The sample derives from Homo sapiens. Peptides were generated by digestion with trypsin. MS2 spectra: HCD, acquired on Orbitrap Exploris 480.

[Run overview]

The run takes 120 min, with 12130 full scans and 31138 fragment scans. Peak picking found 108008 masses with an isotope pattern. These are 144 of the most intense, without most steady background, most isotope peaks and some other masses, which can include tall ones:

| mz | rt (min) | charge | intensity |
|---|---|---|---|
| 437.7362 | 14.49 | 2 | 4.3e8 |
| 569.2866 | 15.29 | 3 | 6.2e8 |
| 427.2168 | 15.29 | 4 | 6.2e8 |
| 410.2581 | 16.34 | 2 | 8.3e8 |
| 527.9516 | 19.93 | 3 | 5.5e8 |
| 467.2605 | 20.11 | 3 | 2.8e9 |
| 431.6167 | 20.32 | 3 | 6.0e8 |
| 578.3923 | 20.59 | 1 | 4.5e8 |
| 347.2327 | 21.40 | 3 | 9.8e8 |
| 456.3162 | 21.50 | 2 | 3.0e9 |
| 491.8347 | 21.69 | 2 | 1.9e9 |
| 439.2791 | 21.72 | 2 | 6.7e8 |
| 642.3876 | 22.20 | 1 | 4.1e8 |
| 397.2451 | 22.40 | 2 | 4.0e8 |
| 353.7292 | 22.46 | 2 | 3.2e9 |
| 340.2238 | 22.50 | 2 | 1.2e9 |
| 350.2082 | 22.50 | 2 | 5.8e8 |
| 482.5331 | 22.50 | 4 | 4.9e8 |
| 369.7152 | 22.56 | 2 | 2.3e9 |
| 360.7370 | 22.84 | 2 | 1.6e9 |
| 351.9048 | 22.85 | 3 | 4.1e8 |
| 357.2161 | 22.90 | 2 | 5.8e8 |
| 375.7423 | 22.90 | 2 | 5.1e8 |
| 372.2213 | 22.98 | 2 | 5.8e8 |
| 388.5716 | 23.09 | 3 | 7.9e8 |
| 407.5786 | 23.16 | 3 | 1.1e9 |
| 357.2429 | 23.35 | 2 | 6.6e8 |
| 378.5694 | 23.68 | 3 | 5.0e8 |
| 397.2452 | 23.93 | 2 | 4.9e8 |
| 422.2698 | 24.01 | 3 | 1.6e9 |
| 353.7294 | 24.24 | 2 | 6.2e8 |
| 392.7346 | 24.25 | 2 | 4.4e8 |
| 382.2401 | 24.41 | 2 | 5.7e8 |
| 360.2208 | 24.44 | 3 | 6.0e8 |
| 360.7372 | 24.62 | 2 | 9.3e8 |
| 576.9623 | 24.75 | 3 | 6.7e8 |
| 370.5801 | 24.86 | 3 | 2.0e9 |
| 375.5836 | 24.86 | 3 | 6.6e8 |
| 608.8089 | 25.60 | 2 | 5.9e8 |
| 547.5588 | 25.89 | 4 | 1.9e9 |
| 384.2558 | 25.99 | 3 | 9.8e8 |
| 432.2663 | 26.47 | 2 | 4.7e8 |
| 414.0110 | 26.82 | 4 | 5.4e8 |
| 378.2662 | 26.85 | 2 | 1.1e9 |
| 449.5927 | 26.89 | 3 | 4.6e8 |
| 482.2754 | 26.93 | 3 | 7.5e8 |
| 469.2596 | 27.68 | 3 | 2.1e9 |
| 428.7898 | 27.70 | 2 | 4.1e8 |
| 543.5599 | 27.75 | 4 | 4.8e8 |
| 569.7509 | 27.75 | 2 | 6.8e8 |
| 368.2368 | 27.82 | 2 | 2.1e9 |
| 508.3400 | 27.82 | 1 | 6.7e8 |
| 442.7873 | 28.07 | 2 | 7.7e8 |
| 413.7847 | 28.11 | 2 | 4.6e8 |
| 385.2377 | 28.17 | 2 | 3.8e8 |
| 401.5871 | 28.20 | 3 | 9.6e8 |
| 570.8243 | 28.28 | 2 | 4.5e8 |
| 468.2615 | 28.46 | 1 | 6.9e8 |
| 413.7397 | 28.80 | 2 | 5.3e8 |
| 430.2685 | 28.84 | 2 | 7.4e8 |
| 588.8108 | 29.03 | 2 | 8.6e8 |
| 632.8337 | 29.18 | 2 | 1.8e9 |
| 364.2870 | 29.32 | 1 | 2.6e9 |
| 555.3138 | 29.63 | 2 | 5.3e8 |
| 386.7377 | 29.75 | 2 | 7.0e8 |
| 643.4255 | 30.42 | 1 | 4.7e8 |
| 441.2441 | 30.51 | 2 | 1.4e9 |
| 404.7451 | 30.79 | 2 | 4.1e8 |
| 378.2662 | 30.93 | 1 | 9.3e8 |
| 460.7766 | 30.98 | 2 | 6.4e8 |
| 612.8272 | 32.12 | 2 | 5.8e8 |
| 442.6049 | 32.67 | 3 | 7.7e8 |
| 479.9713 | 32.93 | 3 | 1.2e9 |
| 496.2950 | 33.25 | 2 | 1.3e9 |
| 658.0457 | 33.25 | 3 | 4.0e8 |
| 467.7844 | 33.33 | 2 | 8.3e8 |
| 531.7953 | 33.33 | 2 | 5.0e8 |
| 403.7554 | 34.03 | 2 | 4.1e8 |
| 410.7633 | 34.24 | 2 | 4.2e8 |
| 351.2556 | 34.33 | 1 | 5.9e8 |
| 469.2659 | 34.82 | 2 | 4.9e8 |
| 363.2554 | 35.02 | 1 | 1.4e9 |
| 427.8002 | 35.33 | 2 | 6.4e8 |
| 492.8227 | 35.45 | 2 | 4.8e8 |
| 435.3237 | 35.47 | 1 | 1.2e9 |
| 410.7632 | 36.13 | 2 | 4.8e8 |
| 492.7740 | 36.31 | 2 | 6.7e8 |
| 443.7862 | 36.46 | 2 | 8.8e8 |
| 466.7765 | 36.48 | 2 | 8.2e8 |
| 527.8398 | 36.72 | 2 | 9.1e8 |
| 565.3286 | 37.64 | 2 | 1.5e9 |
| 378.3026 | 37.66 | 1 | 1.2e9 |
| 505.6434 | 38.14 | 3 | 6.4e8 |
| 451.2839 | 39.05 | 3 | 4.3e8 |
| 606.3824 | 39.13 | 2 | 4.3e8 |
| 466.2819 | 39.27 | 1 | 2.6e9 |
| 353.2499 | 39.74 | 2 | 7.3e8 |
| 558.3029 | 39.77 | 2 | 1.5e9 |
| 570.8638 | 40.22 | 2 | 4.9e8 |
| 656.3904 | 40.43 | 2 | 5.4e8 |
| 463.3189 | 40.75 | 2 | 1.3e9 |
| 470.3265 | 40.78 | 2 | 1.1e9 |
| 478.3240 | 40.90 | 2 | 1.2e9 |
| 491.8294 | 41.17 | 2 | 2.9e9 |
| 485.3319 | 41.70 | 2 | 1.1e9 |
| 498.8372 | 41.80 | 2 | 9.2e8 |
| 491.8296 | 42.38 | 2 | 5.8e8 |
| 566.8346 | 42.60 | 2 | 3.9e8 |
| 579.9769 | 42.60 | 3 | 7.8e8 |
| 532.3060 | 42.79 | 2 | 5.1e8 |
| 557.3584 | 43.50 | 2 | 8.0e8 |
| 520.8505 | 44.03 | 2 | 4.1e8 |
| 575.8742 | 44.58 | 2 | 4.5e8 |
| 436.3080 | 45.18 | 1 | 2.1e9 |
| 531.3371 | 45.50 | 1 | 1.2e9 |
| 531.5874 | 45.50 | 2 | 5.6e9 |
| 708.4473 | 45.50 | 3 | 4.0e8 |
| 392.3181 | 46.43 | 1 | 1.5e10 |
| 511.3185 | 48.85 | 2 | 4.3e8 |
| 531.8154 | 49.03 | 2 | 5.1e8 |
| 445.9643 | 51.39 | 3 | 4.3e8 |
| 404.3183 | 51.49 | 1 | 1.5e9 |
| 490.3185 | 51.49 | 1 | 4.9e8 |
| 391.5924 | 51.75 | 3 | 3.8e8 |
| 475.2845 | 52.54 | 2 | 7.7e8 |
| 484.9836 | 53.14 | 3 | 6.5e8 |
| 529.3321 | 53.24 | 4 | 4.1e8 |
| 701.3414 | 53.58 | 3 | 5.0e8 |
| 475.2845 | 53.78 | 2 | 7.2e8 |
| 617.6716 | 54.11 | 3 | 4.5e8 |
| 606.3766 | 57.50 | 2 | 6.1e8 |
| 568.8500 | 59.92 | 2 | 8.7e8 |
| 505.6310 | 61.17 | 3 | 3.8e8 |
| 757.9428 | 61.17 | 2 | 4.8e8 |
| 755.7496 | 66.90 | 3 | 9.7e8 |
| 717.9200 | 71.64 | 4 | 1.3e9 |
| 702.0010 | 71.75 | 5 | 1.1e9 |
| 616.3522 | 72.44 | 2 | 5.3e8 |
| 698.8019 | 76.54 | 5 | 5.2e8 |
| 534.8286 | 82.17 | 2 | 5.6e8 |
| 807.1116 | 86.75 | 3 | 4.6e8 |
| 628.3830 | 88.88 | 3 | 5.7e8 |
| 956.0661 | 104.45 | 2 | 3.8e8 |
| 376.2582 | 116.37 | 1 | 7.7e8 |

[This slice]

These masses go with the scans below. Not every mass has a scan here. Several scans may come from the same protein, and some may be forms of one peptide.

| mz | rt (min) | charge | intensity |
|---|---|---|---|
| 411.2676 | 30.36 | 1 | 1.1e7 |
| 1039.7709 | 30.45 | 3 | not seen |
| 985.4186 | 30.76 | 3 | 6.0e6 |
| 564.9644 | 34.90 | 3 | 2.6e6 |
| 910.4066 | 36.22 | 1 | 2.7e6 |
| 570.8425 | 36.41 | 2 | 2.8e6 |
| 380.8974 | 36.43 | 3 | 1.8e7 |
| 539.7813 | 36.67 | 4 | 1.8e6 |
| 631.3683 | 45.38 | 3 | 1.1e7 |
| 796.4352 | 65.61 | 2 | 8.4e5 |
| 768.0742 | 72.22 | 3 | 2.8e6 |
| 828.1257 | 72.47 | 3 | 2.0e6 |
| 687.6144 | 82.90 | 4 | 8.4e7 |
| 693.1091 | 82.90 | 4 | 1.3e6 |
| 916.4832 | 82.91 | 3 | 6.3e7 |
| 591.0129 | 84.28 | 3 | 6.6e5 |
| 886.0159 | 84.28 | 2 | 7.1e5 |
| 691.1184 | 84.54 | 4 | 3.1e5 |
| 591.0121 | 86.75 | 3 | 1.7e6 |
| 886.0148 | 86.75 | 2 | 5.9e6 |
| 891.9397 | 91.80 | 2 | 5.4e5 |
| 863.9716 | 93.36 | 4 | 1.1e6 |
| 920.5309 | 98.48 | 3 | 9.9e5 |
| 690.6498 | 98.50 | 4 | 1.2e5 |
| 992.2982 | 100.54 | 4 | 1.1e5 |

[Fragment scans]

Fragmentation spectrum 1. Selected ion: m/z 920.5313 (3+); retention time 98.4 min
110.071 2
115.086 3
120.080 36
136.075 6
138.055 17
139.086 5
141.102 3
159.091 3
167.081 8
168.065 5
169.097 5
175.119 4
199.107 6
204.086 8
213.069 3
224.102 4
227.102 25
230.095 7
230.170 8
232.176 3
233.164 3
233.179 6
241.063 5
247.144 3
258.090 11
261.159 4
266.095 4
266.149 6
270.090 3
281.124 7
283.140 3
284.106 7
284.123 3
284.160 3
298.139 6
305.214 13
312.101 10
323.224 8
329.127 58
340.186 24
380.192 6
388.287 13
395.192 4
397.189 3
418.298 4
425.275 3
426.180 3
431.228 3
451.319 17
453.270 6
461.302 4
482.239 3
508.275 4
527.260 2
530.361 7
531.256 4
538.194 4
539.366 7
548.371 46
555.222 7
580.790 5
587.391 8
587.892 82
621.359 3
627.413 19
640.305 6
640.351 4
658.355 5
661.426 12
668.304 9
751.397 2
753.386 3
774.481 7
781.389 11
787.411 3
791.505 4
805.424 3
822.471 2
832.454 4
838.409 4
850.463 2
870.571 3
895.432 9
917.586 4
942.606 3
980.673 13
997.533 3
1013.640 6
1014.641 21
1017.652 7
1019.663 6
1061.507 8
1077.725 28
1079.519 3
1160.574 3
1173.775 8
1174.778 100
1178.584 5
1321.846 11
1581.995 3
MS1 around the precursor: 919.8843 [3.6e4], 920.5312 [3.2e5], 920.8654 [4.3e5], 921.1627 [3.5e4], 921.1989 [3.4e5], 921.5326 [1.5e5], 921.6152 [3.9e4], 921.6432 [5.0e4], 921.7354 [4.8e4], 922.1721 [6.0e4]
Fragment annotation: y(1) 451.319 | y(2) 548.371 | y(3) 980.673 | y(4) 1077.725 | y(4)²⁺ 539.366 | y(5) 1174.778 | y(5)²⁺ 587.892 | y(6) 1321.846 | y(6)²⁺ 661.426 | y(8) 1581.995 | y(8)²⁺ 791.505 | b(2) 258.090 | b(3) 329.127 | b(4) 426.180 | b(5) 555.222 | b(6) 668.304 | b(7) 781.389 | b(8) 838.409 | b(9) 895.432 | b(11) 1079.519 | b(12) 1178.584 | y(2)-H2O 530.361 | b(11)-H2O 1061.507 | b(12)-H2O 1160.574 | a(2) 230.095 | PA-CO internal 141.102 | PA internal 169.097 | PE-CO internal 199.107 | PE internal 227.102 | FL-CO internal 233.164 | VF internal 247.144 | FL internal 261.159 | PAP internal 266.149 | PSV internal 284.160 | APE internal 298.139 | PEL internal 340.186 | PAPE internal 395.192 | PSVF internal 431.228 | PELL internal 453.270 | PAPEL internal 508.275 | PAPELL internal 621.359 | PPK[TMTpro] internal 627.413 | FPPK[TMTpro] internal 774.481 | imm. F 120.080 | tag ion 305.214
Shortlist:
  C[Carbamidomethyl]PAPELLGGPSVFLFPPK[TMTpro]PK[TMTpro]	99%

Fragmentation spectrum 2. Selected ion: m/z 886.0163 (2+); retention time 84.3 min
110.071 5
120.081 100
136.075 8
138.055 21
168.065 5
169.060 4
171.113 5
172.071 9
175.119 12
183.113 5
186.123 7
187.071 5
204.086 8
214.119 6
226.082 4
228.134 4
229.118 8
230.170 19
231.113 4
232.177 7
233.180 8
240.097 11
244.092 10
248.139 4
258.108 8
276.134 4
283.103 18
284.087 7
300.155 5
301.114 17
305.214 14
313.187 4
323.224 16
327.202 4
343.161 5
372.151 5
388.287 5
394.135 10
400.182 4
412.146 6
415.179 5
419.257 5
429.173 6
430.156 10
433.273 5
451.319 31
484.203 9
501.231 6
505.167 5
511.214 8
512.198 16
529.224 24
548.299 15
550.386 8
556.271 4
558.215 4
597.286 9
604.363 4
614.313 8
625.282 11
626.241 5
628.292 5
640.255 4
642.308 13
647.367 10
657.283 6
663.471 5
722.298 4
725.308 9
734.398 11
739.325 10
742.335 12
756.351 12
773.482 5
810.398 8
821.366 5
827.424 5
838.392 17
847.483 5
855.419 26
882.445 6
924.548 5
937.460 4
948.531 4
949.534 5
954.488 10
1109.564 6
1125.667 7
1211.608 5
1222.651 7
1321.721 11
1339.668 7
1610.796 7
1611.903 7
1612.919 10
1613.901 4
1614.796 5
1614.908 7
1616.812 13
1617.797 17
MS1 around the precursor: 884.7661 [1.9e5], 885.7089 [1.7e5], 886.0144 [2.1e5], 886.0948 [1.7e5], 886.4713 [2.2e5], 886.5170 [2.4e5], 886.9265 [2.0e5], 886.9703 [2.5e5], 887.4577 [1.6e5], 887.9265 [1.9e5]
Fragment annotation: y(1) 451.319 | y(2) 550.386 | y(3) 663.471 | y(5) 924.548 | b(1) 419.257 | b(2) 548.299 | b(3) 647.367 | b(4) 734.398 | b(5) 847.483 | b(6) 948.531 | tag ion 305.214 | b(6)+i 949.534
Shortlist:
  [TMTpro]-NQ[Deamidated]VSLTC[Carbamidomethyl]LVK[TMTpro]	85%

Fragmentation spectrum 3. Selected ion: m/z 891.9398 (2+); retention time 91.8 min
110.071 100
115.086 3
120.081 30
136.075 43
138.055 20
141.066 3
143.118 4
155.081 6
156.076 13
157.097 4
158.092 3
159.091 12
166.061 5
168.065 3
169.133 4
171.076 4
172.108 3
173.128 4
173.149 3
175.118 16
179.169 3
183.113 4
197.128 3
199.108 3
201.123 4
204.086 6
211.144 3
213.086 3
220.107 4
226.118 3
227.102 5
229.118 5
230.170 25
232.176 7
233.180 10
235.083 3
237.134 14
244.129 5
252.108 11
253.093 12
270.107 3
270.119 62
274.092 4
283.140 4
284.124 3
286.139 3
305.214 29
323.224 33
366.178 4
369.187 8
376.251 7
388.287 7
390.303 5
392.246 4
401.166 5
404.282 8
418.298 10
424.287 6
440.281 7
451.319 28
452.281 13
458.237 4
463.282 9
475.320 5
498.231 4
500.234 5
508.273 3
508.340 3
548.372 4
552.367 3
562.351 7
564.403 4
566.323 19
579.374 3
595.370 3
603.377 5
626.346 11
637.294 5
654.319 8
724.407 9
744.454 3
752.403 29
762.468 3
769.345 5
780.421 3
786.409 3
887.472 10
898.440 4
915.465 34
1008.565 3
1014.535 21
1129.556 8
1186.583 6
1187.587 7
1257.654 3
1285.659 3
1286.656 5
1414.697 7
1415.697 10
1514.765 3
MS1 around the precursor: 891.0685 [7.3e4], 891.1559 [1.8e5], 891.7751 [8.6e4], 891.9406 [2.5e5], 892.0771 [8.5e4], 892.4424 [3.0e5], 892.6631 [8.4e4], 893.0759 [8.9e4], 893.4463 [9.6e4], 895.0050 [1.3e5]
Fragment annotation: y(2) 270.119 | y(3) 369.187 | y(4) 498.231 | y(6) 654.319 | y(7) 769.345 | b(1) 452.281 | b(2) 566.323 | b(3) 752.403 | b(4) 915.465 | b(5) 1014.535 | b(6) 1129.556 | b(7) 1186.583 | b(8) 1285.659 | b(9) 1414.697 | y(2)-H2O 252.108 | y(2)-NH3 253.093 | y(6)-NH3 637.294 | b(4)-NH3 898.440 | a(1) 424.287 | a(3) 724.407 | a(4) 887.472 | a(8) 1257.654 | GV internal 157.097 | VE-CO internal 201.123 | VE internal 229.118 | VH internal 237.134 | GVE internal 286.139 | EVH internal 366.178 | DGVE internal 401.166 | imm. H 110.071 | imm. F 120.081 | imm. Y 136.075 | imm. W 159.091 | tag ion 305.214 | b(7)+i 1187.587 | b(8)+i 1286.656 | b(9)+i 1415.697
Shortlist:
  [TMTpro]-FNWYVDGVEVHN	99%

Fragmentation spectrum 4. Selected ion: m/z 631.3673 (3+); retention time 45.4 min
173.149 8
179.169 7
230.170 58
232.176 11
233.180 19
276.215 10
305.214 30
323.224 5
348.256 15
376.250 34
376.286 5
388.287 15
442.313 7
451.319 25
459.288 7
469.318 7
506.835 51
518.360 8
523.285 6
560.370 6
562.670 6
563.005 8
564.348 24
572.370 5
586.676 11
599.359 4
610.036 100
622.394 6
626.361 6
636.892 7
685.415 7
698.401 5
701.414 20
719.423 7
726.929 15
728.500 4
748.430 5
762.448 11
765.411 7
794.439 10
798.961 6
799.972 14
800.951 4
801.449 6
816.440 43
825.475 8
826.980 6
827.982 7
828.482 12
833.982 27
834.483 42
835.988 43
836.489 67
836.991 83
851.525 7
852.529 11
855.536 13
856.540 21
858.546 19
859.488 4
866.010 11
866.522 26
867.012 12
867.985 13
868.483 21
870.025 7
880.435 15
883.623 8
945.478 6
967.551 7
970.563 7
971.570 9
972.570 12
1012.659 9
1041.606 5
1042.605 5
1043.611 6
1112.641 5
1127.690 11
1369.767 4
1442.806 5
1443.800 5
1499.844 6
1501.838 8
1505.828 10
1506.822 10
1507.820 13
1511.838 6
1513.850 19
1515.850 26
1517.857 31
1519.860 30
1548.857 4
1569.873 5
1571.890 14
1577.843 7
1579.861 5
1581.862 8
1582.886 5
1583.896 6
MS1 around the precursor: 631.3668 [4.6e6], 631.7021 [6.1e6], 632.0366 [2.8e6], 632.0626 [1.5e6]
Fragment annotation: y(1) 451.319 | y(2) 883.623 | y(2)²⁺ 442.313 | y(3) 1012.659 | y(3)²⁺ 506.835 | y(4) 1127.690 | y(4)²⁺ 564.348 | y(6)²⁺ 685.415 | b(1) 376.250 | b(2) 523.285 | b(4) 765.411 | b(5) 880.435 | b(2)-CH4SO 459.288 | b(3)-CH4SO 572.370 | b(4)-CH4SO 701.414 | b(5)-CH4SO 816.440 | b(6)-CH4SO 945.478 | a(1) 348.256 | precursor-CH4SO³⁺ 610.036 | tag ion 305.214
Shortlist:
  [TMTpro]-AM[Oxidation]LEN[Deamidated]EK[TMTpro]K[TMTpro]	98%

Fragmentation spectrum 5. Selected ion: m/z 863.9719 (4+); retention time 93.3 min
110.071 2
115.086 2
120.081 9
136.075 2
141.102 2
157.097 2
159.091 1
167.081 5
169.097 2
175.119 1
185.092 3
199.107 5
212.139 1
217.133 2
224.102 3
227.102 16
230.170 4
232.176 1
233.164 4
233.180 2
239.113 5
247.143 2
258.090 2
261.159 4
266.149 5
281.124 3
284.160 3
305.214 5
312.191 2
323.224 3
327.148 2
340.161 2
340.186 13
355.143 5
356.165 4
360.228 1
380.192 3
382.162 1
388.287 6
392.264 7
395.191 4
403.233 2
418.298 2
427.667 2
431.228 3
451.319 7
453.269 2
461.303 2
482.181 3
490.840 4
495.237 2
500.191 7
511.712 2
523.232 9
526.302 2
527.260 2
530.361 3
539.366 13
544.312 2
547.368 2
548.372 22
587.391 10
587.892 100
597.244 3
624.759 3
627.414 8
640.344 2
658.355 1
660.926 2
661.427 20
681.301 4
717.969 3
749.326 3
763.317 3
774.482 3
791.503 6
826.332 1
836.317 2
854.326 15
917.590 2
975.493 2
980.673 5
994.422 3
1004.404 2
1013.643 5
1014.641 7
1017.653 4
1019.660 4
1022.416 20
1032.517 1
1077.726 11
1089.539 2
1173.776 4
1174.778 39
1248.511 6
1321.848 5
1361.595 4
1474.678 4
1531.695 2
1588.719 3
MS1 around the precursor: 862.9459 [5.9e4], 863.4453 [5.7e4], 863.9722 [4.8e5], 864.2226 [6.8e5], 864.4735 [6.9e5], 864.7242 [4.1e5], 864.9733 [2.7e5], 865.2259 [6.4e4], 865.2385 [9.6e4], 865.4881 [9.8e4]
Relative to scan 1, this peptide measures about 693.29 Da heavier. The peaks in common include scan 1's y(3), y(4), y(4)²⁺, y(5), y(5)²⁺, y(6), y(6)²⁺ and y(8)²⁺. Moved by the same mass: scan 1's b(3) to 1022.416 (b(9) here), b(5) to 1248.511 (b(11) here), b(6) to 1361.595 (b(12) here), b(7) to 1474.678 (b(13) here), b(8) to 1531.695 (b(14) here).
Fragment annotation: y(1) 451.319 | y(2) 548.372 | y(3) 980.673 | y(3)²⁺ 490.840 | y(4) 1077.726 | y(4)²⁺ 539.366 | y(5) 1174.778 | y(5)²⁺ 587.892 | y(5)³⁺ 392.264 | y(6) 1321.848 | y(6)²⁺ 661.427 | y(7)²⁺ 717.969 | y(8)²⁺ 791.503 | b(2) 239.113 | b(3) 340.161 | b(4) 500.191 | b(5) 597.244 | b(7) 854.326 | b(7)²⁺ 427.667 | b(9) 1022.416 | b(9)²⁺ 511.712 | b(11) 1248.511 | b(11)²⁺ 624.759 | b(12) 1361.595 | b(12)²⁺ 681.301 | b(13) 1474.678 | b(14) 1531.695 | b(15) 1588.719 | y(2)-H2O 530.361 | b(4)-H2O 482.181 | b(7)-H2O 836.317 | b(9)-H2O 1004.404 | a(7) 826.332 | a(9) 994.422 | PA-CO internal 141.102 | PS-CO internal 157.097 | PS-H2O internal 167.081 | PA internal 169.097 | PS internal 185.092 | PE-CO internal 199.107 | PE internal 227.102 | FL-CO internal 233.164 | VF internal 247.143 | C[Carbamidomethyl]P internal 258.090 | FL internal 261.159 | PAP internal 266.149 | PSV internal 284.160 | PEL internal 340.186 | C[Carbamidomethyl]PP internal 355.143 | VFL internal 360.228 | PAPE internal 395.191 | PSVF internal 431.228 | PELL internal 453.269 | PPC[Carbamidomethyl]PA internal 523.232 | PSVFL internal 544.312 | PPK[TMTpro] internal 627.414 | FPPK[TMTpro] internal 774.482 | imm. H 110.071 | imm. F 120.081 | tag ion 305.214
Shortlist:
  THTC[Carbamidomethyl]PPC[Carbamidomethyl]PAPELLGGPSVFLFPPK[TMTpro]PK[TMTpro]	99%

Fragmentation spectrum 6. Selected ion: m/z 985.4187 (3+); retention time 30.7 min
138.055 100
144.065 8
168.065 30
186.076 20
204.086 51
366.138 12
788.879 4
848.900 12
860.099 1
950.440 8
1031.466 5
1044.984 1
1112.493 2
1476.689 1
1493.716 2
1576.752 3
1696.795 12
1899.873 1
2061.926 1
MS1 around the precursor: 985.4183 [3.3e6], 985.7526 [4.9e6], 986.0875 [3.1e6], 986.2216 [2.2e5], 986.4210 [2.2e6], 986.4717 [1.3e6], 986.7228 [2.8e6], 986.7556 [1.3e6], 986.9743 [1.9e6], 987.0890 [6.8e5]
Fragment annotation: -
Shortlist: unassigned

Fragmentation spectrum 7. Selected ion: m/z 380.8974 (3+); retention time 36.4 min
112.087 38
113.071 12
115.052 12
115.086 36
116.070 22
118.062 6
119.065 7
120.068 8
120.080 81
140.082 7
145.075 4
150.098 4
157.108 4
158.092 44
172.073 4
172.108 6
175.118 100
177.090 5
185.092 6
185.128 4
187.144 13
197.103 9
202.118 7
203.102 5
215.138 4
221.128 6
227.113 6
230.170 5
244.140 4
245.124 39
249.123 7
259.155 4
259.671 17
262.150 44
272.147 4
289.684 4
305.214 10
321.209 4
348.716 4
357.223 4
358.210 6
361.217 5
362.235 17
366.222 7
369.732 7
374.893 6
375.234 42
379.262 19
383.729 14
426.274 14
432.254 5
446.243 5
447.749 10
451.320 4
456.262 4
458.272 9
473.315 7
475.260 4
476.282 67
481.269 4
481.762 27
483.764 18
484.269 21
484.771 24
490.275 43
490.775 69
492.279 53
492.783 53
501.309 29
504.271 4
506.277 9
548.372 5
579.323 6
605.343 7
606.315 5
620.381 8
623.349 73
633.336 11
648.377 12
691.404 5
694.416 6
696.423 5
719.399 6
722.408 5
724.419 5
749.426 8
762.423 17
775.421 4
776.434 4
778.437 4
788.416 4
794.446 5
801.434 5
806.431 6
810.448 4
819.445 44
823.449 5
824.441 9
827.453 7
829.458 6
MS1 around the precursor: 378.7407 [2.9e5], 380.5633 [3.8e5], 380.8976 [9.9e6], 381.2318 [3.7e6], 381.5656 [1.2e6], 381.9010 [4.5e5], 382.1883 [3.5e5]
Fragment annotation: y(1) 175.118 | y(2) 262.150 | y(3) 375.234 | y(4) 476.282 | y(5) 623.349 | b(1) 362.235 | b(2)²⁺ 259.671 | b(4)²⁺ 383.729 | y(1)-H2O 157.108 | y(1)-NH3 158.092 | y(2)-H2O 244.140 | y(2)-NH3 245.124 | y(3)-H2O 357.223 | y(3)-NH3 358.210 | y(4)-H2O 458.272 | y(5)-H2O 605.343 | y(6)-NH3 762.423 | b(2)-NH3 501.309 | b(3)-NH3 648.377 | b(4)-NH3 749.426 | precursor-H2O³⁺ 374.893 | TI-CO internal 187.144 | TI internal 215.138 | FT-CO internal 221.128 | FT internal 249.123 | imm. R-NH3 112.087 | imm. F 120.080 | tag ion 305.214
Shortlist:
  [TMTpro]-GRFTISR	90%
  [TMTpro]-GRFTLSR	10%
These differ only by I and L, which have the same mass.

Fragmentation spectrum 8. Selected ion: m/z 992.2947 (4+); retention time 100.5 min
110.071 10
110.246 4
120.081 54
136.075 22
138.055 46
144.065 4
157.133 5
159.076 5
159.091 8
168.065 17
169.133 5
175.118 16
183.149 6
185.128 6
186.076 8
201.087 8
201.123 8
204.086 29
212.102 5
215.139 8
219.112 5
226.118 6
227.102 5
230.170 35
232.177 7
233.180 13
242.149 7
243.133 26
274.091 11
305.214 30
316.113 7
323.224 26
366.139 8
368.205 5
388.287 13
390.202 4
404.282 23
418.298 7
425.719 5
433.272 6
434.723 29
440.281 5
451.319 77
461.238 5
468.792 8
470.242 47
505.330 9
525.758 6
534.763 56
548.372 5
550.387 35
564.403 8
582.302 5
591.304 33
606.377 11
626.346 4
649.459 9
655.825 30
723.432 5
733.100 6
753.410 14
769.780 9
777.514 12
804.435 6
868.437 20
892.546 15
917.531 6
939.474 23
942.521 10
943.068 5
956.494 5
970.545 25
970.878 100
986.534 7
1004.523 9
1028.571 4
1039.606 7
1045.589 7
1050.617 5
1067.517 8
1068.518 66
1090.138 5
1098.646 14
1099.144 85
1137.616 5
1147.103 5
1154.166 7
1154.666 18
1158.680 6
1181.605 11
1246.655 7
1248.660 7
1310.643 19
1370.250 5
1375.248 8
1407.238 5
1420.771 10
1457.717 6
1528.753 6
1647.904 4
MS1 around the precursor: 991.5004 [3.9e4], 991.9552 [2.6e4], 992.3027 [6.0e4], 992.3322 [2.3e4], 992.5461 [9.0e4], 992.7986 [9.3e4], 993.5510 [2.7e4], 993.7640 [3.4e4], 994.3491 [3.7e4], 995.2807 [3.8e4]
Fragment annotation: -
Shortlist: unassigned

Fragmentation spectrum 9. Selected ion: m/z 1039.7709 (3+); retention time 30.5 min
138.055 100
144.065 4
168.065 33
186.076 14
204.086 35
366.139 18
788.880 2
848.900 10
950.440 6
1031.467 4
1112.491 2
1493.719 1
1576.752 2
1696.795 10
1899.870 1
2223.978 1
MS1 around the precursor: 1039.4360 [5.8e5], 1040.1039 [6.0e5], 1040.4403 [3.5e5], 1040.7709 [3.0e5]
Fragment annotation: -
Shortlist: unidentified

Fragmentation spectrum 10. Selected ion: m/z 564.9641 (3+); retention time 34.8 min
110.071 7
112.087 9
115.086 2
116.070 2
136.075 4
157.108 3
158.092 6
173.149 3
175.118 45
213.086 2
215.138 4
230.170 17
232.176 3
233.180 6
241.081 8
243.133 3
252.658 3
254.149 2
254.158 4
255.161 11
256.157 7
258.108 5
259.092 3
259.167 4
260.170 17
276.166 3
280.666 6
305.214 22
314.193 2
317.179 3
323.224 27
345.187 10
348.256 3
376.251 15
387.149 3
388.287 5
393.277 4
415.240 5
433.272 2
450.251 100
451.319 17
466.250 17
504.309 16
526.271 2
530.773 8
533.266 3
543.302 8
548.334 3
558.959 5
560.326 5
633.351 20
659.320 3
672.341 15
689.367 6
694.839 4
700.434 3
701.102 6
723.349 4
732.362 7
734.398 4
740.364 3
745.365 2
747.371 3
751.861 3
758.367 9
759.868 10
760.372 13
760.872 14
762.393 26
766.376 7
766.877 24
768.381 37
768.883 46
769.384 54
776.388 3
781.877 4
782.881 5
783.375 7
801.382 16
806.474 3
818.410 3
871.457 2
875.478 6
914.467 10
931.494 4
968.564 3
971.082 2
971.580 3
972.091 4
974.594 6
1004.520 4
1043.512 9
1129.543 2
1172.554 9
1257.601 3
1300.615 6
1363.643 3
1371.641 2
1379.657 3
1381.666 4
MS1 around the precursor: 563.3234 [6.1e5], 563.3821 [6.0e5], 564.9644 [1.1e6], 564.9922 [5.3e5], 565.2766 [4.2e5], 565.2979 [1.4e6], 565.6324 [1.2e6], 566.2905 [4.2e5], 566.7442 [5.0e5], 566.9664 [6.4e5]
Fragment annotation: y(1) 175.118 | y(4) 560.326 | y(4)²⁺ 280.666 | y(5) 689.367 | y(5)²⁺ 345.187 | y(6) 818.410 | y(7) 931.494 | y(7)²⁺ 466.250 | y(8)²⁺ 530.773 | y(10)²⁺ 659.320 | b(1) 376.251 | b(2) 504.309 | b(3) 633.351 | b(4) 762.393 | b(5) 875.478 | b(6) 1004.520 | y(1)-H2O 157.108 | y(1)-NH3 158.092 | y(2)-NH3 314.193 | y(3)-NH3 415.240 | y(4)-NH3 543.302 | y(5)-NH3 672.341 | y(6)-NH3 801.382 | y(7)-NH3 914.467 | y(8)-NH3 1043.512 | y(9)-NH3 1172.554 | y(10)-NH3 1300.615 | b(4)-NH3 745.365 | a(1) 348.256 | a(4) 734.398 | precursor-H2O³⁺ 558.959 | QQ[Deamidated]E internal 387.149 | imm. R-NH3 112.087 | tag ion 305.214
Shortlist:
  [TMTpro]-AQQ[Deamidated]ELEEQTRR	99%

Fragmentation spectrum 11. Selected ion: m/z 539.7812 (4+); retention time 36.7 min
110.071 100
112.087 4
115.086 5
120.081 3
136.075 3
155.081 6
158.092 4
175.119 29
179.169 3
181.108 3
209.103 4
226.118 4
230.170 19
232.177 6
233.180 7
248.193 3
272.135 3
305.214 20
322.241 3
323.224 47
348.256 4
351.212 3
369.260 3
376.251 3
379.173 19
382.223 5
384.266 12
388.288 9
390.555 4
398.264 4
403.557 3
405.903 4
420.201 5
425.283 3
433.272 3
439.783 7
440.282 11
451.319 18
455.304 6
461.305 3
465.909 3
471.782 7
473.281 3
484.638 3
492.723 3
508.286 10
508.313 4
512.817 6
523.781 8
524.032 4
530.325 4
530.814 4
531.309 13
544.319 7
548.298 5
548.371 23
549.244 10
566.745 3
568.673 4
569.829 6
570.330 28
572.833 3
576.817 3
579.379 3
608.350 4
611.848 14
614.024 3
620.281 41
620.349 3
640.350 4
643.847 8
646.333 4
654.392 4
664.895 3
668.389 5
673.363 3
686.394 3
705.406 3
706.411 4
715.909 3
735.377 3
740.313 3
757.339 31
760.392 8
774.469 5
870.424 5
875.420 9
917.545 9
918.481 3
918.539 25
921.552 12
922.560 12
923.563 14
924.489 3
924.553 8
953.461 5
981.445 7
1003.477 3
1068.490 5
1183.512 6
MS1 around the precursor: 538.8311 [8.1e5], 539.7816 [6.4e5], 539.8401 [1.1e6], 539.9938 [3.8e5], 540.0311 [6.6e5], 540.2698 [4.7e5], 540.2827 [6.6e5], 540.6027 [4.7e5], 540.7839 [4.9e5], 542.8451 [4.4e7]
Fragment annotation: y(1) 175.119 | y(3) 420.201 | y(4) 549.244 | y(5) 620.281 | y(6) 757.339 | y(6)²⁺ 379.173 | y(7) 870.424 | y(9)²⁺ 566.745 | b(1)²⁺ 369.260 | b(3)²⁺ 455.304 | b(4)²⁺ 512.817 | b(5)²⁺ 570.330 | b(6)²⁺ 643.847 | y(1)-NH3 158.092 | y(6)-NH3 740.313 | y(8)-CH4SO 953.461 | y(9)-CH4SO 1068.490 | y(10)-CH4SO 1183.512 | precursor-CH4SO⁴⁺ 523.781 | imm. H 110.071 | imm. R-NH3 112.087 | tag ion 305.214 | precursor-CH4SO⁴⁺+i 524.032
Shortlist:
  [TMTpro]-K[TMTpro]TAN[Deamidated]DM[Oxidation]IHAENMR	98%

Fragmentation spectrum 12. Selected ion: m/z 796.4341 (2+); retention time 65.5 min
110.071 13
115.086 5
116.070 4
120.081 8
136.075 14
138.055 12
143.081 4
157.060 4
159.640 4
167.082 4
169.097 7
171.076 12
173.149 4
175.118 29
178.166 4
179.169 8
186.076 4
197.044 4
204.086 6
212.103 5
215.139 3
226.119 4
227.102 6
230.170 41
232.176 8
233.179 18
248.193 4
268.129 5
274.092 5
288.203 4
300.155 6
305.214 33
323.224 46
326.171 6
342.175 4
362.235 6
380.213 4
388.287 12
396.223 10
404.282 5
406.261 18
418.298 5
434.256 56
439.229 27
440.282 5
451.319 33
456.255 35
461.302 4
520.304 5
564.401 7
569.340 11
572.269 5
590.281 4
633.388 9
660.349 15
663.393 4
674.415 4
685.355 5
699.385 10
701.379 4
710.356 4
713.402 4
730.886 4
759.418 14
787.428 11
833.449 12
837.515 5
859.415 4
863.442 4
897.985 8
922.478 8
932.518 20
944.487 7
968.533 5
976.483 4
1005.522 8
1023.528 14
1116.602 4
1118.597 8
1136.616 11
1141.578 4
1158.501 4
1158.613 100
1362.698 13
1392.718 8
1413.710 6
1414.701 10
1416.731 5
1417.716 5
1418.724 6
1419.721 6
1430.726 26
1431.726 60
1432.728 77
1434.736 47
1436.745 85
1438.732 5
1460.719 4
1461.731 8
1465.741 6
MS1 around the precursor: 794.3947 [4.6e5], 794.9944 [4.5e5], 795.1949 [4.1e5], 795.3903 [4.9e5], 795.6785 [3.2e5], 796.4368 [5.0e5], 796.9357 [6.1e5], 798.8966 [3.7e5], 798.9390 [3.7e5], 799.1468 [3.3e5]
Fragment annotation: y(1) 175.118 | y(4) 456.255 | y(5) 569.340 | y(7) 833.449 | y(8) 932.518 | y(10) 1158.613 | b(1) 434.256 | b(3) 660.349 | b(4) 759.418 | b(5) 922.478 | b(6) 1023.528 | b(7) 1136.616 | y(3)-NH3 342.175 | y(4)-NH3 439.229 | y(10)-NH3 1141.578 | b(6)-H2O 1005.522 | b(7)-H2O 1118.597 | a(1) 406.261 | precursor-H2O²⁺ 787.428 | PQ[Deamidated]V internal 326.171 | PQ[Deamidated]VYT internal 590.281 | imm. Y 136.075 | tag ion 305.214
Shortlist:
  [TMTpro]-EPQ[Deamidated]VYTLPPSR	98%

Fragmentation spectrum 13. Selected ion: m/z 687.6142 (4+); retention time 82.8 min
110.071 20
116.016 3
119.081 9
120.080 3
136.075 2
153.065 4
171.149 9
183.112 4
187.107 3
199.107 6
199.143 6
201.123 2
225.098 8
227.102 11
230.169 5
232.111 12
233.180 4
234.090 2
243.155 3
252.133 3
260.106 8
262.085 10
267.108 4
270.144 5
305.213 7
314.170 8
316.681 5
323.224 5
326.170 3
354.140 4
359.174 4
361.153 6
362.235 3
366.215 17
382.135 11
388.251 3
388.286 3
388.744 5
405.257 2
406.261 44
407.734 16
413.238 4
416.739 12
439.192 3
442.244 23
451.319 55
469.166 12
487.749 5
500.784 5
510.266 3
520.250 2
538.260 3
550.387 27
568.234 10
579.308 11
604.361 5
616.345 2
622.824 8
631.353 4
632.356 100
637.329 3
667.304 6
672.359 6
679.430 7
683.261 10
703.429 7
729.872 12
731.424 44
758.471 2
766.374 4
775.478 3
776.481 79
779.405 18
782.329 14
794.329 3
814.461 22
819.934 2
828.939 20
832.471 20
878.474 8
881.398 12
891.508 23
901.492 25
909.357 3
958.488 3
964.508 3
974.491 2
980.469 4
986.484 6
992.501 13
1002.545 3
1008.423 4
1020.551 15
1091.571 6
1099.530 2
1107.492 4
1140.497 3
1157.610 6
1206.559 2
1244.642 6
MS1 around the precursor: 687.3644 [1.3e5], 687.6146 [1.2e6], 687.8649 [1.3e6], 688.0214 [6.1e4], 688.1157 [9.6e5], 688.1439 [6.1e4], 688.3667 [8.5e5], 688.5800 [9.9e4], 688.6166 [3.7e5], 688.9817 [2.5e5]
Fragment annotation: y(1) 451.319 | y(2) 550.387 | y(3) 679.430 | y(4) 776.481 | y(4)²⁺ 388.744 | y(5) 891.508 | y(6) 1020.551 | y(7) 1157.610 | y(7)²⁺ 579.308 | y(8) 1244.642 | y(8)²⁺ 622.824 | y(9)²⁺ 672.359 | y(10)²⁺ 729.872 | y(11)²⁺ 779.405 | y(12)²⁺ 828.939 | y(13)²⁺ 878.474 | y(14)²⁺ 958.488 | b(1) 406.261 | b(3) 632.356 | b(4) 731.424 | b(5) 832.471 | b(6) 992.501 | b(7) 1091.571 | b(15)²⁺ 986.484 | b(17)²⁺ 1099.530 | y(4)-H2O 758.471 | y(6)-H2O 1002.545 | y(12)-H2O²⁺ 819.934 | b(5)-H2O 814.461 | b(6)-H2O 974.491 | a(3) 604.361 | a(4) 703.429 | a(6) 964.508 | VV-CO internal 171.149 | VT-H2O internal 183.112 | VS internal 187.107 | PE-CO internal 199.107 | VV internal 199.143 | VT internal 201.123 | SH internal 225.098 | PE internal 227.102 | C[Carbamidomethyl]V-CO internal 232.111 | TC[Carbamidomethyl]-CO internal 234.090 | C[Carbamidomethyl]V internal 260.106 | TC[Carbamidomethyl] internal 262.085 | HE internal 267.108 | VVD internal 314.170 | PEV internal 326.170 | SHE internal 354.140 | C[Carbamidomethyl]VV internal 359.174 | VTC[Carbamidomethyl] internal 361.153 | HED internal 382.135 | VVVD internal 413.238 | DVSH internal 439.192 | SHED internal 469.166 | imm. H 110.071 | tag ion 305.213
Shortlist:
  [TMTpro]-TPEVTC[Carbamidomethyl]VVVDVSHEDPEVK[TMTpro]	99%

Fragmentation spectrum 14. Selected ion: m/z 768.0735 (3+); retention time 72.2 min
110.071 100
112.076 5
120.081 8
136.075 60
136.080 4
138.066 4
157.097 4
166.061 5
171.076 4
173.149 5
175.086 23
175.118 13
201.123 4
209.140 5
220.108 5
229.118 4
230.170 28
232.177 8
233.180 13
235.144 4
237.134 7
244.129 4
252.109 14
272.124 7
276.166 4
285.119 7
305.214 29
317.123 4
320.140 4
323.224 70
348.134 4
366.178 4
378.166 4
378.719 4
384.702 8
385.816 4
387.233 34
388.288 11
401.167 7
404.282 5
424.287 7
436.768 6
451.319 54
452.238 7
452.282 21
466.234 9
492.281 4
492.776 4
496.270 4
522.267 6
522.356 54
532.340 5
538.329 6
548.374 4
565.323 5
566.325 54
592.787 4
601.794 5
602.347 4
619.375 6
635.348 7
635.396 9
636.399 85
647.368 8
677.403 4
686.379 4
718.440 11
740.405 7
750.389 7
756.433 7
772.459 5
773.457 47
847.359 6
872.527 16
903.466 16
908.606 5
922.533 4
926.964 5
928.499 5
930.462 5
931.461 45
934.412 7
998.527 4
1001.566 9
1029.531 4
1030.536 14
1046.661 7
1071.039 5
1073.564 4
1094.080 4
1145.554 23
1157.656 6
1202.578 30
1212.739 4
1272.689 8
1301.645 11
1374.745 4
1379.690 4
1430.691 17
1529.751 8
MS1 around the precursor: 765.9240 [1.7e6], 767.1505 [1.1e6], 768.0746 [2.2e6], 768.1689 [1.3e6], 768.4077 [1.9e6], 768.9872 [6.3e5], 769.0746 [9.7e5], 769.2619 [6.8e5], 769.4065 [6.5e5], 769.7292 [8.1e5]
Fragment annotation: y(1) 451.319 | y(2) 522.356 | y(3) 636.399 | y(4) 773.457 | y(4)²⁺ 387.233 | y(5) 872.527 | y(5)²⁺ 436.768 | y(6) 1001.566 | y(8) 1157.656 | y(9) 1272.689 | y(10)²⁺ 686.379 | b(1) 452.282 | b(2) 566.325 | b(4) 931.461 | b(5) 1030.536 | b(6) 1145.554 | b(7) 1202.578 | b(8) 1301.645 | b(9) 1430.691 | b(10) 1529.751 | y(3)-NH3 619.375 | y(4)-NH3 756.433 | y(4)-NH3²⁺ 378.719 | y(6)-H2O²⁺ 492.281 | y(6)-NH3²⁺ 492.776 | b(3)-H2O 750.389 | a(1) 424.287 | a(2) 538.329 | a(3) 740.405 | a(4) 903.466 | GV internal 157.097 | VE-CO internal 201.123 | VH-CO internal 209.140 | VE internal 229.118 | VH internal 237.134 | HN internal 252.109 | VDG internal 272.124 | NW[Oxidation] internal 317.123 | EVH internal 366.178 | YVD internal 378.166 | DGVE internal 401.167 | imm. H 110.071 | imm. F 120.081 | imm. Y 136.075 | tag ion 305.214
Shortlist:
  [TMTpro]-FNW[Oxidation]YVDGVEVHNAK[TMTpro]	75%

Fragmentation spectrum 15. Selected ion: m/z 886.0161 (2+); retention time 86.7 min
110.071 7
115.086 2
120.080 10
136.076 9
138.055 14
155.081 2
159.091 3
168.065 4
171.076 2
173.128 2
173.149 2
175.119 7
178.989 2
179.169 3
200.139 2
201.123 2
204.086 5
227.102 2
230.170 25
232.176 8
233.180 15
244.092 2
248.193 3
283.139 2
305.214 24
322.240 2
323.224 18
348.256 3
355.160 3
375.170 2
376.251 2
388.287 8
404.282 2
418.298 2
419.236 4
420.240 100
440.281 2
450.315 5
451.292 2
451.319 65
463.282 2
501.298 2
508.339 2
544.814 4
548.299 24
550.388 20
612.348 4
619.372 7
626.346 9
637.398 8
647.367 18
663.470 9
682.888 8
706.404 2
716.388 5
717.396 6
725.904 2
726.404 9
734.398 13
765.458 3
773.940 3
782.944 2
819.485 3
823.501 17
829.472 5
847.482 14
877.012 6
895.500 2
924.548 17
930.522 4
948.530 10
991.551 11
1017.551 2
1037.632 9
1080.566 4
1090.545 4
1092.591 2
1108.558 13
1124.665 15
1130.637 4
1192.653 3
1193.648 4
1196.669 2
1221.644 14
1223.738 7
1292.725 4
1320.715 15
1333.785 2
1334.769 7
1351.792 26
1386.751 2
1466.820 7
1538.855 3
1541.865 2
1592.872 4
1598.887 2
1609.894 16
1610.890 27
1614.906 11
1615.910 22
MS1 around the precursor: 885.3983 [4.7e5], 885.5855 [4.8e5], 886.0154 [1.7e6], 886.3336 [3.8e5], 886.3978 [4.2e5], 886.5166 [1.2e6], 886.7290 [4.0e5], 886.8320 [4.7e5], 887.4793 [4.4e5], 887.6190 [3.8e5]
Same precursor as scan 2, but 2 min later. A modification may sit on another residue here, which would move the fragments between the two sites. Recurring here: scan 2's b(3), b(4), b(5), b(6), y(1), y(2), y(3) and y(5).
Fragment annotation: y(1) 451.319 | y(2) 550.388 | y(3) 663.470 | y(4) 823.501 | y(5) 924.548 | y(6) 1037.632 | y(7) 1124.665 | y(8) 1223.738 | y(9) 1351.792 | b(1) 420.240 | b(2) 548.299 | b(3) 647.367 | b(4) 734.398 | b(5) 847.482 | b(6) 948.530 | b(7) 1108.558 | b(8) 1221.644 | b(9) 1320.715 | y(9)-H2O 1333.785 | y(9)-NH3 1334.769 | b(4)-H2O 716.388 | b(5)-H2O 829.472 | b(6)-H2O 930.522 | b(7)-H2O 1090.545 | a(3) 619.372 | a(4) 706.404 | a(5) 819.485 | a(7) 1080.566 | a(8) 1193.648 | a(9) 1292.725 | precursor-H2O²⁺ 877.012 | SL-CO internal 173.128 | SL internal 201.123 | LTC[Carbamidomethyl] internal 375.170 | tag ion 305.214
Shortlist:
  [TMTpro]-N[Deamidated]QVSLTC[Carbamidomethyl]LVK[TMTpro]	99%

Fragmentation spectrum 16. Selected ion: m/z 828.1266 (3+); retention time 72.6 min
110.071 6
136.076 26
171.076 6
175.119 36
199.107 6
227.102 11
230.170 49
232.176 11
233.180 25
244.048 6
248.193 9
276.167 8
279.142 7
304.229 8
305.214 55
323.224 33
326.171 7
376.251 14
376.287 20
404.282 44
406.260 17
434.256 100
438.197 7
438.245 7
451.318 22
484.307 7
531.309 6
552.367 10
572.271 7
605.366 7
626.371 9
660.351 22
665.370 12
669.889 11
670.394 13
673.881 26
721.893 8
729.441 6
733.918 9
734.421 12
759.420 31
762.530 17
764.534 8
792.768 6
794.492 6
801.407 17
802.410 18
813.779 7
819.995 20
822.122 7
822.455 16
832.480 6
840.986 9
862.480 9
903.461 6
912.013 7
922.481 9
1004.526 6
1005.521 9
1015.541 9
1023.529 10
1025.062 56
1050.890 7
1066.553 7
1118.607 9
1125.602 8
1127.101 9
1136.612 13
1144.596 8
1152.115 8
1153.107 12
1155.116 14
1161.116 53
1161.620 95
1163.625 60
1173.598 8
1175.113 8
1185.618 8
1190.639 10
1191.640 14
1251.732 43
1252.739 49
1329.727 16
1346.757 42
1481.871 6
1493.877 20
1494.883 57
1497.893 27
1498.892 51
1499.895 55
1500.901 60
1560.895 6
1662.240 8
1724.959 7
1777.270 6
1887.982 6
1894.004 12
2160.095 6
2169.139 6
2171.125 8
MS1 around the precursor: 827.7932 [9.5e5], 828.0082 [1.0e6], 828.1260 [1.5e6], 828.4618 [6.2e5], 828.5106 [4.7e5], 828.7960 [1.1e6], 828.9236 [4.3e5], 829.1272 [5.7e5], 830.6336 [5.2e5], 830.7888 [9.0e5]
Relative to scan 12, this peptide measures about 890.50 Da heavier. Recurring here: scan 12's b(1), b(3), b(4), b(5), b(6) and b(7). Moved by the same mass: that scan's y(4) to 1346.757 (y(9) here).
Fragment annotation: y(1) 451.318 | y(2) 552.367 | y(4) 794.492 | y(9) 1346.757 | y(9)²⁺ 673.881 | y(11) 1560.895 | y(12)²⁺ 862.480 | y(13)²⁺ 912.013 | y(15)²⁺ 1025.062 | b(1) 434.256 | b(2) 531.309 | b(3) 660.351 | b(4) 759.420 | b(5) 922.481 | b(6) 1023.529 | b(7) 1136.612 | y(9)-NH3 1329.727 | y(9)-NH3²⁺ 665.370 | b(6)-H2O 1005.521 | b(7)-H2O 1118.607 | a(1) 406.260 | precursor-H2O³⁺ 822.122 | precursor-NH3³⁺ 822.455 | PQ[Deamidated]V internal 326.171 | PPSR internal 438.245 | imm. Y 136.076 | tag ion 305.214
Shortlist:
  [TMTpro]-EPQ[Deamidated]VYTLPPSRDELTK[TMTpro]	99%

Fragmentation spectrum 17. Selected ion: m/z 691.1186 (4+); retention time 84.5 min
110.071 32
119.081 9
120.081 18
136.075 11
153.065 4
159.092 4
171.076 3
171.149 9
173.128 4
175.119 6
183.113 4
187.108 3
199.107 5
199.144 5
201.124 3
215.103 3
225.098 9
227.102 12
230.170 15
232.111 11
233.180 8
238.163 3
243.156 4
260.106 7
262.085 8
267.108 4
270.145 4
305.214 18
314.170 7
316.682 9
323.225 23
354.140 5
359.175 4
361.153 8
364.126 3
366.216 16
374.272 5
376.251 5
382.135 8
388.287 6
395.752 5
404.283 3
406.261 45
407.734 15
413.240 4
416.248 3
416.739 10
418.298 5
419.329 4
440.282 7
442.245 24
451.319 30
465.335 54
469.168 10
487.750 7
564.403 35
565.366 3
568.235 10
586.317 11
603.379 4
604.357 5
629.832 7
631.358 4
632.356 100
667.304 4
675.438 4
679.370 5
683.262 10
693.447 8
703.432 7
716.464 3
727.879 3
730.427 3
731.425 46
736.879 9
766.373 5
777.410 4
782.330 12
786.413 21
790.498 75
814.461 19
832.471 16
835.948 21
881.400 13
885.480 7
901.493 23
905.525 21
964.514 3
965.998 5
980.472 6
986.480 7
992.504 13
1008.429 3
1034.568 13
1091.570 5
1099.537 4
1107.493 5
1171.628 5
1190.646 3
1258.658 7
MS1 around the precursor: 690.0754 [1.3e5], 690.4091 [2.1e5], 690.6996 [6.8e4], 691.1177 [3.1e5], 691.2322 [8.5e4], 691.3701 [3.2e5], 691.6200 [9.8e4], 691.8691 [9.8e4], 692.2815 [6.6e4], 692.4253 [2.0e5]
Fragment annotation: -
Shortlist: no reliable match

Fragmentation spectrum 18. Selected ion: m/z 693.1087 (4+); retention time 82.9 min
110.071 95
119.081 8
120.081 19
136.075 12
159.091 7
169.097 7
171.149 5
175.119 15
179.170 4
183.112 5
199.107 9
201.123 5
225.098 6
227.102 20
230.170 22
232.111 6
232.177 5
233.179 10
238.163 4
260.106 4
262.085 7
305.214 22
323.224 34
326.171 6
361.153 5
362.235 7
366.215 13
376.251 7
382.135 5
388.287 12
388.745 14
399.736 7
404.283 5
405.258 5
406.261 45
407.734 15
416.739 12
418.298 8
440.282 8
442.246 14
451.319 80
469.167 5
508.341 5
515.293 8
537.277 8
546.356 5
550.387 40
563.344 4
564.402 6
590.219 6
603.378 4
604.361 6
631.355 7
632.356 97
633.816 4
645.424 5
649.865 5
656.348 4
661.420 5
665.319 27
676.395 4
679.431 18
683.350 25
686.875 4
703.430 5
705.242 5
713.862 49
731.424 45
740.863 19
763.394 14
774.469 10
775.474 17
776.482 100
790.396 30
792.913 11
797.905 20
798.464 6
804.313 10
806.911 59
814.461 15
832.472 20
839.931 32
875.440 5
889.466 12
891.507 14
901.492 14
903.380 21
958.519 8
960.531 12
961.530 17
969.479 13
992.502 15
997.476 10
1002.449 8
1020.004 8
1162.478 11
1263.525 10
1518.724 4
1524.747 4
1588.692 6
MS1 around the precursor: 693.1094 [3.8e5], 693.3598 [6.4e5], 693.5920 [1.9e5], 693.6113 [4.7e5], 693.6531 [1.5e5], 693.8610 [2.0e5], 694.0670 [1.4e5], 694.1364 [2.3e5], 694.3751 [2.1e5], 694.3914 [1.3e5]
Fragment annotation: -
Shortlist: unassigned

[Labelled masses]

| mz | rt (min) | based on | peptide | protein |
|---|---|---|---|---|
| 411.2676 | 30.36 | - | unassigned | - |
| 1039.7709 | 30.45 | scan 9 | unassigned | - |
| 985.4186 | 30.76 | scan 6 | unassigned | - |
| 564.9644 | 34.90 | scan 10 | [TMTpro]-AQQ[Deamidated]ELEEQTRR | MSN |
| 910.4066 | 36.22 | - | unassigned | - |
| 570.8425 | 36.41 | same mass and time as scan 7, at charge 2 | [TMTpro]-GRFTISR | Immunoglobulin gamma-1 heavy chain (P0DOX5) (or a close relative) |
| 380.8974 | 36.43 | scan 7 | [TMTpro]-GRFTISR | Immunoglobulin gamma-1 heavy chain (P0DOX5) (or a close relative) |
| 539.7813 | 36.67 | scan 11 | [TMTpro]-K[TMTpro]TAN[Deamidated]DM[Oxidation]IHAENMR | MSN |
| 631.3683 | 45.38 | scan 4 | [TMTpro]-AM[Oxidation]LEN[Deamidated]EK[TMTpro]K[TMTpro] | MSN |
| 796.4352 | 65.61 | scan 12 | [TMTpro]-EPQ[Deamidated]VYTLPPSR | Immunoglobulin gamma-1 heavy chain (P0DOX5) (or a close relative) |
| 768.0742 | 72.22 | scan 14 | [TMTpro]-FNW[Oxidation]YVDGVEVHNAK[TMTpro] (uncertain) | Immunoglobulin gamma-1 heavy chain (P0DOX5) (or a close relative), if the peptide is right |
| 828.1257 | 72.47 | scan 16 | [TMTpro]-EPQ[Deamidated]VYTLPPSRDELTK[TMTpro] | Immunoglobulin gamma-1 heavy chain (P0DOX5) (or a close relative) |
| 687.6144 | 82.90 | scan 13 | [TMTpro]-TPEVTC[Carbamidomethyl]VVVDVSHEDPEVK[TMTpro] | Immunoglobulin gamma-1 heavy chain (P0DOX5) (or a close relative) |
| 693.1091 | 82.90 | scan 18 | unassigned | - |
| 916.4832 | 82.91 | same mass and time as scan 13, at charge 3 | [TMTpro]-TPEVTC[Carbamidomethyl]VVVDVSHEDPEVK[TMTpro] | Immunoglobulin gamma-1 heavy chain (P0DOX5) (or a close relative) |
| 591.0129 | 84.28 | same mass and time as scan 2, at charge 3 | [TMTpro]-NQ[Deamidated]VSLTC[Carbamidomethyl]LVK[TMTpro] | Immunoglobulin gamma-1 heavy chain (P0DOX5) (or a close relative) |
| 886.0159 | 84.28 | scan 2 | [TMTpro]-NQ[Deamidated]VSLTC[Carbamidomethyl]LVK[TMTpro] | Immunoglobulin gamma-1 heavy chain (P0DOX5) (or a close relative) |
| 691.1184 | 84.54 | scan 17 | unassigned | - |
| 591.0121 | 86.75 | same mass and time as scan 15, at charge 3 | [TMTpro]-N[Deamidated]QVSLTC[Carbamidomethyl]LVK[TMTpro] | Immunoglobulin gamma-1 heavy chain (P0DOX5) (or a close relative) |
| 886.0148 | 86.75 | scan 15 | [TMTpro]-N[Deamidated]QVSLTC[Carbamidomethyl]LVK[TMTpro] | Immunoglobulin gamma-1 heavy chain (P0DOX5) (or a close relative) |
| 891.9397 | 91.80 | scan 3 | [TMTpro]-FNWYVDGVEVHN | Immunoglobulin gamma-1 heavy chain (P0DOX5) (or a close relative) |
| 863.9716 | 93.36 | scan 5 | THTC[Carbamidomethyl]PPC[Carbamidomethyl]PAPELLGGPSVFLFPPK[TMTpro]PK[TMTpro] | Immunoglobulin gamma-1 heavy chain (P0DOX5) (or a close relative) |
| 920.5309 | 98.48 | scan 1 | C[Carbamidomethyl]PAPELLGGPSVFLFPPK[TMTpro]PK[TMTpro] | Immunoglobulin gamma-1 heavy chain (P0DOX5) (or a close relative) |
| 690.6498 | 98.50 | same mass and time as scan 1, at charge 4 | C[Carbamidomethyl]PAPELLGGPSVFLFPPK[TMTpro]PK[TMTpro] | Immunoglobulin gamma-1 heavy chain (P0DOX5) (or a close relative) |
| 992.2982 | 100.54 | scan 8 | unassigned | - |

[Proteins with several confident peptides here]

- Scans 1, 2, 3, 5, 7, 12, 13, 15 and 16: 8 peptides of Immunoglobulin gamma-1 heavy chain (P0DOX5). These scans cover residues 66-72, 225-250, 258-288 and 347-372 of its 449 residues. Each could also come from a close relative. Scan 14 may belong here too.
- Scans 4, 10 and 11: 3 peptides of Moesin (MSN, P26038). These scans cover residues 321-328, 361-371 and 538-550 of its 577 residues.